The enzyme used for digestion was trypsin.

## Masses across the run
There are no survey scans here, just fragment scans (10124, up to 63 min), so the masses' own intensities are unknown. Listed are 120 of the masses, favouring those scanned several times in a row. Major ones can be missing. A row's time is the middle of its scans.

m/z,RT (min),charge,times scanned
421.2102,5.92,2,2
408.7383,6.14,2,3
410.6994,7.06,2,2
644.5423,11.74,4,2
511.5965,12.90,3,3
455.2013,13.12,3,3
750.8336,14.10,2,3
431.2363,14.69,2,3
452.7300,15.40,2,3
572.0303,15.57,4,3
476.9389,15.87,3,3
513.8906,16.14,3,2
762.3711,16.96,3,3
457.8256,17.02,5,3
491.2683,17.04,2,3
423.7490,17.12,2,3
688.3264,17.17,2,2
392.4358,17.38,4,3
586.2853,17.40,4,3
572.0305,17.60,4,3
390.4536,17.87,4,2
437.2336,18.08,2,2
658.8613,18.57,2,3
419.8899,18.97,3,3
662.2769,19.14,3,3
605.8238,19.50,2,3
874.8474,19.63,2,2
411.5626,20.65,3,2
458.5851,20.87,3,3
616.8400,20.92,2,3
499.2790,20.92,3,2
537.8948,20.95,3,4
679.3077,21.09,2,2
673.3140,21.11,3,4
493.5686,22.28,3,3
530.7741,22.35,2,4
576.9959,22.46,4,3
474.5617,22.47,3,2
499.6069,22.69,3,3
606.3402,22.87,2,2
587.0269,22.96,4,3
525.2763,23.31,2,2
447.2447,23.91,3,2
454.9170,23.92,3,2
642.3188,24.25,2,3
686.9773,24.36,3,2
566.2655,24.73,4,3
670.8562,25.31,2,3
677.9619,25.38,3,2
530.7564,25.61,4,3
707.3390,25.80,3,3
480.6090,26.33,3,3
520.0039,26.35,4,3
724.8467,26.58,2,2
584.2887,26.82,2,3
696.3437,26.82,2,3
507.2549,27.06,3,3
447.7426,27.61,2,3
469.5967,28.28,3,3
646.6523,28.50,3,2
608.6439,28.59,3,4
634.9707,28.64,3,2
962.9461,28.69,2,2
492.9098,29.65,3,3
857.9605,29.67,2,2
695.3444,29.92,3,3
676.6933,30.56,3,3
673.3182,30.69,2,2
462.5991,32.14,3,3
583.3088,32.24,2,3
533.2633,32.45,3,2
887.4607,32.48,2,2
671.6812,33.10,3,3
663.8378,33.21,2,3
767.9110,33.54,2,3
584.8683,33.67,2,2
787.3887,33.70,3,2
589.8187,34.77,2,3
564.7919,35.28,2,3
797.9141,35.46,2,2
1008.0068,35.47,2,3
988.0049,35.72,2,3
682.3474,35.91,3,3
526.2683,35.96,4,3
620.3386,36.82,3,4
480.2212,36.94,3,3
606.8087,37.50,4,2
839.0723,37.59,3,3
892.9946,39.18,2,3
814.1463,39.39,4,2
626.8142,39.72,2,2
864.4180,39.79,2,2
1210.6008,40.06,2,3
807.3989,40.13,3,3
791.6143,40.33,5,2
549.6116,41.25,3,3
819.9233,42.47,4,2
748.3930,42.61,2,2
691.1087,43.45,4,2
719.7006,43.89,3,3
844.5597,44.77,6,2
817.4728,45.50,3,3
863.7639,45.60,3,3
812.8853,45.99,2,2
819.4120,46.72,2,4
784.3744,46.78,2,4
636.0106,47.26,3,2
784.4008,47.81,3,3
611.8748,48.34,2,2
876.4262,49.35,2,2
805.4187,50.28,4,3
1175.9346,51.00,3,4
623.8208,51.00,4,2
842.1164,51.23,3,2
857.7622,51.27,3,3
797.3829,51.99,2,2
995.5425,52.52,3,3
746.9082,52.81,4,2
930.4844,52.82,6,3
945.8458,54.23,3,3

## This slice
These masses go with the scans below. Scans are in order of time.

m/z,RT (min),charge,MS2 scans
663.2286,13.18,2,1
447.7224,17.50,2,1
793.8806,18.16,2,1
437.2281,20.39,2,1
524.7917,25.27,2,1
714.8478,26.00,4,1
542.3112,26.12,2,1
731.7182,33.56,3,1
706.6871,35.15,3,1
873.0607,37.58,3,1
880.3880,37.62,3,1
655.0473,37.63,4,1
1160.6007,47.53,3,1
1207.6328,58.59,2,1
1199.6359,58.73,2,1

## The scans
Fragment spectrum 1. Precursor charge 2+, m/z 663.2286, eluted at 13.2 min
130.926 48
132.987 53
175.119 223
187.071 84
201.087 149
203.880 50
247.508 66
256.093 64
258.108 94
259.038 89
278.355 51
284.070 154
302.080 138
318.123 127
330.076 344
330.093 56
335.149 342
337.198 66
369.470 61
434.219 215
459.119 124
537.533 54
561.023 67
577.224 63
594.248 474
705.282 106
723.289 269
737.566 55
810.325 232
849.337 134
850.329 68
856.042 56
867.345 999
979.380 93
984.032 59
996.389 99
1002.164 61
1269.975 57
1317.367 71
ID: C[Pyro-carbamidomethyl]DAEGSEC[Carbamidomethyl]VC[Carbamidomethyl]R - 0.75
Peaks accounted for: 175.119 -> y1, 335.149 -> y2, 434.219 -> y3, 594.248 -> y4, 723.289 -> y5, 810.325 -> y6, 867.345 -> y7, 996.389 -> y8, 259.038 -> b2, 330.076 -> b3, 459.119 -> b4, 318.123 -> y2-17, 577.224 -> y4-17, 705.282 -> y5-18, 849.337 -> y7-18, 302.080 -> a3, 187.071 -> internal-DA, 201.087 -> internal-AE, 258.108 -> internal-AEG

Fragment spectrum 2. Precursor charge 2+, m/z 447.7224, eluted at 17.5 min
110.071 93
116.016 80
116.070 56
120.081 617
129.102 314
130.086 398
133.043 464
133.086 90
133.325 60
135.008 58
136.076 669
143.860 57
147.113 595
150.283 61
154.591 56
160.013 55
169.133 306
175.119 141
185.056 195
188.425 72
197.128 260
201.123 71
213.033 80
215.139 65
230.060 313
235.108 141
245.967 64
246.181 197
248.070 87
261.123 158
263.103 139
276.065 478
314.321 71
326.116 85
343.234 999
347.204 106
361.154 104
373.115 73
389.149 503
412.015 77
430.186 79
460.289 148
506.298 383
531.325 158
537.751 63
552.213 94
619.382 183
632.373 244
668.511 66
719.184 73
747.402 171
ID: C[Carbamidomethyl]DLYPVK - 0.99
Peaks accounted for: 147.113 -> y1, 246.181 -> y2, 343.234 -> y3, 506.298 -> y4, 619.382 -> y5, 276.065 -> b2, 389.149 -> b3, 552.213 -> b4, 129.102 -> y1-18, 130.086 -> y1-17, 133.043 -> a1, 248.070 -> a2, 361.154 -> a3, 169.133 -> internal-PV-28, 197.128 -> internal-PV, 261.123 -> internal-YP, 136.076 -> imm Y
Probably mixed in: FDTALATR, 2+, precursor 447.74. Ions: 175.119 -> y1, 263.103 -> b2, 347.204 -> y3, 460.289 -> y4, 531.325 -> y5, 632.373 -> y6, 747.402 -> y7

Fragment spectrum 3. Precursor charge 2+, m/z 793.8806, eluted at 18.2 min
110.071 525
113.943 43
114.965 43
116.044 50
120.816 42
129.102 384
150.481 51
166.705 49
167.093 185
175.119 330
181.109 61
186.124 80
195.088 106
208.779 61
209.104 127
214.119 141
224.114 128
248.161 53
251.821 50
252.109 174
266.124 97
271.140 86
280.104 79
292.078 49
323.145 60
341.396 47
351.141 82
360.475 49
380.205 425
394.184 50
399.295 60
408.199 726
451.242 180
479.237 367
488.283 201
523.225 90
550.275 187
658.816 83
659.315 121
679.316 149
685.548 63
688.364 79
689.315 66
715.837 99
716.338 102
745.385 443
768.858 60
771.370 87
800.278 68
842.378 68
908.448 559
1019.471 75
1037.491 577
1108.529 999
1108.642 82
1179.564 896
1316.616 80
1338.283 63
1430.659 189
ID: [Carbamidomethyl]-VGGHAAEYGAEALER - 0.90
Peaks accounted for: 175.119 -> y1, 488.283 -> y4, 688.364 -> y6, 745.385 -> y7, 908.448 -> y8, 1037.491 -> y9, 1108.529 -> y10, 1179.564 -> y11, 1316.616 -> y12, 658.816 -> y12^2, 1430.659 -> y14, 715.837 -> y14^2, 214.119 -> b2, 271.140 -> b3, 408.199 -> b4, 479.237 -> b5, 550.275 -> b6, 679.316 -> b7, 842.378 -> b8, 1019.471 -> y9-18, 129.102 -> a1, 186.124 -> a2, 380.205 -> a4, 451.242 -> a5, 167.093 -> internal-GH-28, 181.109 -> internal-HA-28, 195.088 -> internal-GH, 209.104 -> internal-HA, 252.109 -> internal-GGH, 266.124 -> internal-GHA, 323.145 -> internal-GGHA, 110.071 -> imm H, 659.315 -> y12^2 M+1, 716.338 -> y14^2 M+1

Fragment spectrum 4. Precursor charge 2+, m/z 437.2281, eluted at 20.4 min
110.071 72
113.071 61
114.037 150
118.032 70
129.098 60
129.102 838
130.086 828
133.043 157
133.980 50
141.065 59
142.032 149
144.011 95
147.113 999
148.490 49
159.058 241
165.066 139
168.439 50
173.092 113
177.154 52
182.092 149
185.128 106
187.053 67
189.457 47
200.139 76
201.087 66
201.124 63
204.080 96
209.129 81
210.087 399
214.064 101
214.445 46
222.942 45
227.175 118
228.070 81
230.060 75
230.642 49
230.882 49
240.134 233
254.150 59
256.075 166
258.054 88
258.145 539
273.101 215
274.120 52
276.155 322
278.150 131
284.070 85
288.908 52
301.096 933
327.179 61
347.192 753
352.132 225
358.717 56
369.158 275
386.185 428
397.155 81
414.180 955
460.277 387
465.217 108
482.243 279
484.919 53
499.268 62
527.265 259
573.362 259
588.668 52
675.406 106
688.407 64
ID: no peptide assigned

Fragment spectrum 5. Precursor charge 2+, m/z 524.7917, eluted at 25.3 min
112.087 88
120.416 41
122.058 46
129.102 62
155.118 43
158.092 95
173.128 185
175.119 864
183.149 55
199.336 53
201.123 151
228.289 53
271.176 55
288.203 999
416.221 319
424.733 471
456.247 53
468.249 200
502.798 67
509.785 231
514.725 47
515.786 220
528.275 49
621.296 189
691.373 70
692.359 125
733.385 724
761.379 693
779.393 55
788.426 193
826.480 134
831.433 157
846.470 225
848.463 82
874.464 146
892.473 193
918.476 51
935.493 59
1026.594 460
ID: LSPLAQELR, carrying a sodium ion in place of a proton (+21.982 Da) at an undetermined site - 0.90
Peaks accounted for: 175.119 -> y1, 288.203 -> y2, 848.463 -> y7, 424.733 -> y7^2, 935.493 -> y8, 468.249 -> y8^2, 201.123 -> b2, 761.379 -> b7, 874.464 -> b8, 158.092 -> y1-17, 271.176 -> y2-17, 621.296 -> y5-17, 831.433 -> y7-17, 416.221 -> y7-17^2, 173.128 -> a2, 733.385 -> a7, 846.470 -> a8, 515.786 -> prec-18^2, 112.087 -> imm R-17

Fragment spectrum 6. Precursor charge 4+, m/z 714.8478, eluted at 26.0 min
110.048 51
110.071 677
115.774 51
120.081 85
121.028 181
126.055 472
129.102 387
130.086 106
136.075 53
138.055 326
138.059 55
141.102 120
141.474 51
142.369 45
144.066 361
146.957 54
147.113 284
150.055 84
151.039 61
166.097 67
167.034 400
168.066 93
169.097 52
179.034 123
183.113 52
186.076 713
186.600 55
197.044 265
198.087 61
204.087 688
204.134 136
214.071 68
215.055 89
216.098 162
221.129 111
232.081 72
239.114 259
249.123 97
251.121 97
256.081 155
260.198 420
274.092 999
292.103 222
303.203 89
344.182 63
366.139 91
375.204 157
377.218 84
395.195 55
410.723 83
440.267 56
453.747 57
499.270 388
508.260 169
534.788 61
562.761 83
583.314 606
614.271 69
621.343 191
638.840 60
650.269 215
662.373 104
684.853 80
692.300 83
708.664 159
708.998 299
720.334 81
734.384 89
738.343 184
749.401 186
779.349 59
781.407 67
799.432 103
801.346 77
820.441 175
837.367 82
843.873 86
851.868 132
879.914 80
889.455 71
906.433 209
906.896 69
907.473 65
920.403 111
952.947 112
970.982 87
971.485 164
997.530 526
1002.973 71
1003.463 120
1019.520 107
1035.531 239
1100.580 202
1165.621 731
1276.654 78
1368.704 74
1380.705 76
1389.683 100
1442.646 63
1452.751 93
ID: KTFMLQASQPAPTHSSLDIK with O-linked sugar of composition HexNAc1Hex1NeuAc1 (+656.228 Da) (unlocalised) - 0.90
Peaks accounted for: 147.113 -> y1, 260.198 -> y2, 662.373 -> y6, 799.432 -> y7, 997.530 -> y9, 499.270 -> y9^2, 534.788 -> y10^2, 1165.621 -> y11, 583.314 -> y11^2, 1380.705 -> y13, 377.218 -> b3, 508.260 -> b4, 621.343 -> b5, 749.401 -> b6, 375.204 -> b6^2, 820.441 -> b7, 410.723 -> b7^2, 907.473 -> b8, 1035.531 -> b9, 970.982 -> b18^2, 129.102 -> y1-18, 130.086 -> y1-17, 1276.654 -> y12-17, 889.455 -> b8-18, 138.055 -> oxonium HexNAc fragment, 144.066 -> oxonium HexNAc fragment, 168.066 -> oxonium HexNAc-2H2O, 186.076 -> oxonium HexNAc-H2O, 204.087 -> oxonium HexNAc, 274.092 -> oxonium NeuAc-H2O, 292.103 -> oxonium NeuAc, 366.139 -> oxonium HexHexNAc, 1100.580 -> Y0^2, 141.102 -> internal-PA-28, 169.097 -> internal-PA, 198.087 -> internal-SQ-18, 216.098 -> internal-SQ, 221.129 -> internal-TF-28, 239.114 -> internal-TH, 249.123 -> internal-TF, 110.071 -> imm H, 120.081 -> imm F, 971.485 -> b18^2 M+1

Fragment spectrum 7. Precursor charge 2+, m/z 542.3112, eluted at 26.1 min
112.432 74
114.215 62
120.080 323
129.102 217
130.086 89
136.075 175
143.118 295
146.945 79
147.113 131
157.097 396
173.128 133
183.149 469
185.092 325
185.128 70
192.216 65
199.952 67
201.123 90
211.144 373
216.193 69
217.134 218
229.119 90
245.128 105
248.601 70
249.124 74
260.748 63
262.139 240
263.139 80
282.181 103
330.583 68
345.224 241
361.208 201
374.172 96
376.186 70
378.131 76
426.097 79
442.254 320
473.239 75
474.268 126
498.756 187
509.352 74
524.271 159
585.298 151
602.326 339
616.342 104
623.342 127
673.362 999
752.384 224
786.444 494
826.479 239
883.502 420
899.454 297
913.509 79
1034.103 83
ID: LSPLAQE[Carbamidomethyl]LR - 0.45
Peaks accounted for: 474.268 -> y3, 602.326 -> y4, 673.362 -> y5, 786.444 -> y6, 883.502 -> y7, 442.254 -> y7^2, 201.123 -> b2, 585.298 -> y4-17, 173.128 -> a2, 282.181 -> internal-PLA

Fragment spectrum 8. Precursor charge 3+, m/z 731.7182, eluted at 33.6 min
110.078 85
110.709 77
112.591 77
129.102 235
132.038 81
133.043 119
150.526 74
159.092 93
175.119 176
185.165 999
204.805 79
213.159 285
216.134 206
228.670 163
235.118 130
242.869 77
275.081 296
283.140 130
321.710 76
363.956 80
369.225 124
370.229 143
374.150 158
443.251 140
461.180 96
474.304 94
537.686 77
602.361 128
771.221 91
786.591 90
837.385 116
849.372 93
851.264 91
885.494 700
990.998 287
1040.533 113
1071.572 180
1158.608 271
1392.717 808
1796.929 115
ID: IVGGC[Carbamidomethyl]VSKPHSWPWQVSLR - 0.99
Peaks accounted for: 175.119 -> y1, 474.304 -> y4, 602.361 -> y5, 885.494 -> y7, 443.251 -> y7^2, 1071.572 -> y8, 1158.608 -> y9, 1392.717 -> y11, 990.998 -> y17^2, 1040.533 -> y18^2, 213.159 -> b2, 185.165 -> a2, 216.134 -> internal-SK, 235.118 -> internal-PH, 275.081 -> internal-GGC[Carbamidomethyl], 374.150 -> internal-VGGC[Carbamidomethyl], 133.043 -> imm C(cam), 159.092 -> imm W

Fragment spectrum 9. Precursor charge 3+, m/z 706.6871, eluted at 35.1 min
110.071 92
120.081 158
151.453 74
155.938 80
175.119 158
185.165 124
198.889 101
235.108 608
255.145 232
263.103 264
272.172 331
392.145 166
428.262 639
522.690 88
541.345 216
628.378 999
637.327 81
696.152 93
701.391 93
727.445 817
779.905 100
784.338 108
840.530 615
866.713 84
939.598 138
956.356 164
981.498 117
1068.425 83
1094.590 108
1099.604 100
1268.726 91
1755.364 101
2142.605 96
ID: DFEQNTDGSGQVIVSIGVPR - 0.99
Peaks accounted for: 175.119 -> y1, 272.172 -> y2, 428.262 -> y4, 541.345 -> y5, 628.378 -> y6, 727.445 -> y7, 840.530 -> y8, 939.598 -> y9, 1268.726 -> y13, 263.103 -> b2, 392.145 -> b3, 255.145 -> y2-17, 235.108 -> a2, 120.081 -> imm F

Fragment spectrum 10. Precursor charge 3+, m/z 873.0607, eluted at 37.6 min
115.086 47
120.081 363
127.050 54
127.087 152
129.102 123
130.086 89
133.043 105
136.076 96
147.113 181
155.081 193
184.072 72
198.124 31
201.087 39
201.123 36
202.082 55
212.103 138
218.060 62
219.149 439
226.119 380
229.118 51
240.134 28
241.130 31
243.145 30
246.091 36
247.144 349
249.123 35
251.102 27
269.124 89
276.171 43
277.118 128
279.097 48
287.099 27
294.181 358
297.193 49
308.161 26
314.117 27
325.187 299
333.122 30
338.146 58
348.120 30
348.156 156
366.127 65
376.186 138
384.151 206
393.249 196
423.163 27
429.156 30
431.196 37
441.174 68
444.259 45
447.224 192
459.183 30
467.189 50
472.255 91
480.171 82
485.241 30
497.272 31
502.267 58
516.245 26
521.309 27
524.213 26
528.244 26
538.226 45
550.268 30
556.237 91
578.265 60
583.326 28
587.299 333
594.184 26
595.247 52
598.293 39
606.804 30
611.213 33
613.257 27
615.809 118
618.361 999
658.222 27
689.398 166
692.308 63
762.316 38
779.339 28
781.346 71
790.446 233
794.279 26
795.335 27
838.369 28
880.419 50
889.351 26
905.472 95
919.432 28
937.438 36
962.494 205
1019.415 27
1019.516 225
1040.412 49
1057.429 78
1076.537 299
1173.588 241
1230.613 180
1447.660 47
ID: VFEAMNSYDLGC[Carbamidomethyl]GPGGGDTAPQVFK - 0.99
Peaks accounted for: 147.113 -> y1, 294.181 -> y2, 393.249 -> y3, 521.309 -> y4, 618.361 -> y5, 689.398 -> y6, 790.446 -> y7, 905.472 -> y8, 962.494 -> y9, 1019.516 -> y10, 1076.537 -> y11, 1173.588 -> y12, 587.299 -> y12^2, 1230.613 -> y13, 615.809 -> y13^2, 1447.660 -> y15, 247.144 -> b2, 376.186 -> b3, 447.224 -> b4, 578.265 -> b5, 692.308 -> b6, 779.339 -> b7, 1057.429 -> b9, 129.102 -> y1-18, 130.086 -> y1-17, 276.171 -> y2-18, 606.804 -> y13-18^2, 762.316 -> b7-17, 1040.412 -> b9-17, 219.149 -> a2, 550.268 -> a5, 127.087 -> internal-GP-28, 155.081 -> internal-GP, 184.072 -> internal-NS-18, 198.124 -> internal-PQ-28, 201.087 -> internal-EA, 201.123 -> internal-DL-28, 202.082 -> internal-NS, 212.103 -> internal-GPG, 218.060 -> internal-GC[Carbamidomethyl], 226.119 -> internal-PQ, 229.118 -> internal-DL, 246.091 -> internal-MN, 249.123 -> internal-FE-28, 251.102 -> internal-SY, 269.124 -> internal-GPGG, 277.118 -> internal-FE, 279.097 -> internal-YD, 287.099 -> internal-GGGD, 325.187 -> internal-PQV, 333.122 -> internal-MNS, 348.120 -> internal-SYD-18, 348.156 -> internal-FEA, 366.127 -> internal-SYD, 384.151 -> internal-PGGGD, 472.255 -> internal-PQVF, 480.171 -> internal-NSYD, 120.081 -> imm F, 133.043 -> imm C(cam), 136.076 -> imm Y

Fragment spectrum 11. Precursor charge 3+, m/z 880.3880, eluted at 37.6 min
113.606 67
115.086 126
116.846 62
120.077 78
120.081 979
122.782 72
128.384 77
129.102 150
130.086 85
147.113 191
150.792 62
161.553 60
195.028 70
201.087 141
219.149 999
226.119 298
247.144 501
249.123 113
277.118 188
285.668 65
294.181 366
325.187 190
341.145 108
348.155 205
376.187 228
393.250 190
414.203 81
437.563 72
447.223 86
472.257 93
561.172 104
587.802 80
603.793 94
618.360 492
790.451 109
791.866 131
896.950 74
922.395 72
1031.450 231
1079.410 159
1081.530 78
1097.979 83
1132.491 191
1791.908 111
ID: VFEAMNSYDLGC[Carbamidomethyl]GPGGGDTAPQVFK with a sodium ion in place of a proton (+21.982 Da); the site is not settled - 0.40
Peaks accounted for: 147.113 -> y1, 294.181 -> y2, 393.250 -> y3, 618.360 -> y5, 790.451 -> y7, 791.866 -> y16^2, 1031.450 -> y20^2, 1132.491 -> y22^2, 247.144 -> b2, 376.187 -> b3, 447.223 -> b4, 129.102 -> y1-18, 130.086 -> y1-17, 922.395 -> y18-17^2, 219.149 -> a2, 201.087 -> internal-EA, 226.119 -> internal-PQ, 249.123 -> internal-FE-28, 277.118 -> internal-FE, 325.187 -> internal-PQV, 348.155 -> internal-FEA, 472.257 -> internal-PQVF, 120.081 -> imm F

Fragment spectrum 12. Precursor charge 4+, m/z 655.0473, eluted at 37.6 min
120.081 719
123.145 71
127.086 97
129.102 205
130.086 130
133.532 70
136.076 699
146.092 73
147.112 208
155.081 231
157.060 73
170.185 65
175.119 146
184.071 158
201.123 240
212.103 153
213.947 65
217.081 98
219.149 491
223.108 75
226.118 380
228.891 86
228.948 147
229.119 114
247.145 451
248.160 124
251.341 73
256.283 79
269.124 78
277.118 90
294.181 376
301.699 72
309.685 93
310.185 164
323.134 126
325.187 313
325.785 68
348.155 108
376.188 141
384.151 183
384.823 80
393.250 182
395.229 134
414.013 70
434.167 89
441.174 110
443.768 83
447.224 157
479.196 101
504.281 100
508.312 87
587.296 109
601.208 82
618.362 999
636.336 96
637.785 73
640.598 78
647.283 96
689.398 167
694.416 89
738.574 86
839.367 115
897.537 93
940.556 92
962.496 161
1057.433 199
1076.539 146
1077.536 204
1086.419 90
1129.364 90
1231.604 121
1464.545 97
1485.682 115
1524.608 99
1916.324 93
The same neutral mass as scan 10, at another charge and at about the same time. Shared peaks include scan 10's y1, y2, y3, y5, y6, y9, y11 and y12^2.
ID: VFEAMNSYDLGC[Carbamidomethyl]GPGGGDTAPQVFK - 0.99
Peaks accounted for: 147.112 -> y1, 294.181 -> y2, 393.250 -> y3, 618.362 -> y5, 309.685 -> y5^2, 689.398 -> y6, 962.496 -> y9, 1076.539 -> y11, 587.296 -> y12^2, 247.145 -> b2, 376.188 -> b3, 447.224 -> b4, 1057.433 -> b9, 129.102 -> y1-18, 130.086 -> y1-17, 504.281 -> y4-17, 1524.608 -> b14-17, 219.149 -> a2, 127.086 -> internal-GP-28, 155.081 -> internal-GP, 201.123 -> internal-DL-28, 212.103 -> internal-GPG, 217.081 -> internal-DT, 226.118 -> internal-PQ, 229.119 -> internal-DL, 269.124 -> internal-GPGG, 277.118 -> internal-FE, 325.187 -> internal-PQV, 348.155 -> internal-FEA, 384.151 -> internal-PGGGD, 479.196 -> internal-FEAM, 120.081 -> imm F, 136.076 -> imm Y

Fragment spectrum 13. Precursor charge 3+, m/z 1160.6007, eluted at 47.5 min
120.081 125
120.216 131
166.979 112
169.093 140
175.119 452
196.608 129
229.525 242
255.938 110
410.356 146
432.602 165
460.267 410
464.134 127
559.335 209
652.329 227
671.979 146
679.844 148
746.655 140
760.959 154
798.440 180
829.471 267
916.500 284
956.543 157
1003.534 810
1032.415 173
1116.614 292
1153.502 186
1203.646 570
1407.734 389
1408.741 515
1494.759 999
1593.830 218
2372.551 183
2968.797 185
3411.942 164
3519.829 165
ID: ESGPSLVKPSQTLSLTC[Carbamidomethyl]TVSGFSLSSNGVVWVR - 0.90
Peaks accounted for: 175.119 -> y1, 460.267 -> y3, 559.335 -> y4, 829.471 -> y7, 916.500 -> y8, 1003.534 -> y9, 1116.614 -> y10, 1203.646 -> y11, 1407.734 -> y13, 1494.759 -> y14, 1593.830 -> y15, 798.440 -> b8, 652.329 -> b7-18, 120.081 -> imm F, 1408.741 -> y13 M+1

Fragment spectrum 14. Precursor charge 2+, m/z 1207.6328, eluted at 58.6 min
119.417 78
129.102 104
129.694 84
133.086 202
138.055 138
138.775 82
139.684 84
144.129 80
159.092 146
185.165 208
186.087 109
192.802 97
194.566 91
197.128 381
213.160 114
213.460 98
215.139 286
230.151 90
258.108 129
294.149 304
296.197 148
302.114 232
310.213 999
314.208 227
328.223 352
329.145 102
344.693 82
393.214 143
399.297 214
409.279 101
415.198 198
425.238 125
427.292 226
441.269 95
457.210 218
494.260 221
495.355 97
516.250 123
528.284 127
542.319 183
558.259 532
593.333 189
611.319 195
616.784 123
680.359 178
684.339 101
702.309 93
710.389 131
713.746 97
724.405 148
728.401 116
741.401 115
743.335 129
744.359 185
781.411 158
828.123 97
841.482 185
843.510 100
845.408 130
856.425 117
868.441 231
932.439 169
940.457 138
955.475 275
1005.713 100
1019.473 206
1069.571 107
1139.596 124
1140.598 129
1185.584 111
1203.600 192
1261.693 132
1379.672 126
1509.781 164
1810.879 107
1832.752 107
ID: ITLVLDWLQEALSSTSVTYM[Oxidation]K - 0.99
Peaks accounted for: 294.149 -> y2, 457.210 -> y3, 558.259 -> y4, 744.359 -> y6, 845.408 -> y7, 932.439 -> y8, 1019.473 -> y9, 1203.600 -> y11, 215.139 -> b2, 328.223 -> b3, 427.292 -> b4, 841.482 -> b7, 129.102 -> y1-18, 230.151 -> y2-64, 393.214 -> y3-64, 494.260 -> y4-64, 593.333 -> y5-64, 680.359 -> y6-64, 781.411 -> y7-64, 868.441 -> y8-64, 955.475 -> y9-64, 1139.596 -> y11-64, 1185.584 -> y11-18, 1509.781 -> y14-64, 1810.879 -> y16-64, 197.128 -> b2-18, 310.213 -> b3-18, 409.279 -> b4-18, 399.297 -> a4, 296.197 -> internal-TLV-18, 314.208 -> internal-TLV, 329.145 -> internal-QEA, 415.198 -> internal-LDW, 441.269 -> internal-LVLD, 528.284 -> internal-LDWL, 159.092 -> imm W, 1140.598 -> y11-64 M+1

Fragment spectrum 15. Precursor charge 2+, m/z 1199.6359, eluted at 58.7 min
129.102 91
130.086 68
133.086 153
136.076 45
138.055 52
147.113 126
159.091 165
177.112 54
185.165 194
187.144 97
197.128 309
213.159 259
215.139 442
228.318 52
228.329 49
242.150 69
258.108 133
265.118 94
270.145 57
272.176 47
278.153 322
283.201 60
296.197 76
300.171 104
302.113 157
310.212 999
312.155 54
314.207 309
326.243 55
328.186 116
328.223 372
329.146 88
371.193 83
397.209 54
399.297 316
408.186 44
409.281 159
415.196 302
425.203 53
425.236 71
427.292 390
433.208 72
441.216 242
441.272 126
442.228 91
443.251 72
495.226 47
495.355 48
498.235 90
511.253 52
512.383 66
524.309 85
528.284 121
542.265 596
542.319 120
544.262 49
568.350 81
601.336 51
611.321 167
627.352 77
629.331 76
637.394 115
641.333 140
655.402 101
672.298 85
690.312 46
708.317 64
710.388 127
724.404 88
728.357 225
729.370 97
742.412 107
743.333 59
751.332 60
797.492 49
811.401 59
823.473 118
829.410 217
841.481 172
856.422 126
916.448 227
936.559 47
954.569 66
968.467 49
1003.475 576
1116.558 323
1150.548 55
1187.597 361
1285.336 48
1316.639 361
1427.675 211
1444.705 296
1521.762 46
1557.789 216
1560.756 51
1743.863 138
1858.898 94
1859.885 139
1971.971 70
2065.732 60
Against scan 14, this peptide measures about 15.99 Da lighter. The peaks in common include scan 14's b2, b3, b4 and b7. Shifted by that mass: that scan's y2 to 278.153, y3 to 441.216, y4 to 542.265, y7 to 829.410, y8 to 916.448.
ID: ITLVLDWLQEALSSTSVTYMK - 0.99
Peaks accounted for: 147.113 -> y1, 278.153 -> y2, 441.216 -> y3, 542.265 -> y4, 641.333 -> y5, 829.410 -> y7, 916.448 -> y8, 1003.475 -> y9, 1116.558 -> y10, 1187.597 -> y11, 1316.639 -> y12, 1444.705 -> y13, 1557.789 -> y14, 1743.863 -> y15, 1858.898 -> y16, 1971.971 -> y17, 215.139 -> b2, 328.223 -> b3, 427.292 -> b4, 655.402 -> b6, 841.481 -> b7, 954.569 -> b8, 129.102 -> y1-18, 130.086 -> y1-17, 811.401 -> y7-18, 1427.675 -> y13-17, 197.128 -> b2-18, 310.212 -> b3-18, 409.281 -> b4-18, 637.394 -> b6-18, 823.473 -> b7-18, 936.559 -> b8-18, 187.144 -> a2, 399.297 -> a4, 185.165 -> internal-LV-28, 213.159 -> internal-LV, 242.150 -> internal-LQ, 258.108 -> internal-QE, 265.118 -> internal-TY, 272.176 -> internal-WL-28, 296.197 -> internal-TLV-18, 300.171 -> internal-WL, 302.113 -> internal-DW, 314.207 -> internal-TLV, 326.243 -> internal-LVL, 328.186 -> internal-VLD, 329.146 -> internal-QEA, 371.193 -> internal-LQE, 415.196 -> internal-LDW, 441.272 -> internal-LVLD, 442.228 -> internal-LQEA, 495.226 -> internal-VTYM, 528.284 -> internal-LDWL, 136.076 -> imm Y, 159.091 -> imm W

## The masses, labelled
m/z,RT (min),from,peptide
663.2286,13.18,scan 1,C[Pyro-carbamidomethyl]DAEGSEC[Carbamidomethyl]VC[Carbamidomethyl]R (uncertain)
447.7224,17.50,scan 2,C[Carbamidomethyl]DLYPVK
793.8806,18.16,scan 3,[Carbamidomethyl]-VGGHAAEYGAEALER
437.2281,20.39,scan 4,unassigned
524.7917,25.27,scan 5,"LSPLAQELR and a sodium ion in place of a proton (+21.982 Da), position not fixed by the fragments"
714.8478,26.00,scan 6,"KTFMLQASQPAPTHSSLDIK plus O-linked sugar of composition HexNAc1Hex1NeuAc1 (+656.228 Da), site not determined"
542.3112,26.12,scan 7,LSPLAQE[Carbamidomethyl]LR (only a guess)
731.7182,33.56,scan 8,IVGGC[Carbamidomethyl]VSKPHSWPWQVSLR
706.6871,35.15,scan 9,DFEQNTDGSGQVIVSIGVPR
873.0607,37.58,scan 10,VFEAMNSYDLGC[Carbamidomethyl]GPGGGDTAPQVFK
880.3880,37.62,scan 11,"VFEAMNSYDLGC[Carbamidomethyl]GPGGGDTAPQVFK and a sodium ion in place of a proton (+21.982 Da), position not fixed by the fragments (only a guess)"
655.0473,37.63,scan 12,VFEAMNSYDLGC[Carbamidomethyl]GPGGGDTAPQVFK
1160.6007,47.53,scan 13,ESGPSLVKPSQTLSLTC[Carbamidomethyl]TVSGFSLSSNGVVWVR
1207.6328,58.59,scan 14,ITLVLDWLQEALSSTSVTYM[Oxidation]K
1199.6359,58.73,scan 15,ITLVLDWLQEALSSTSVTYMK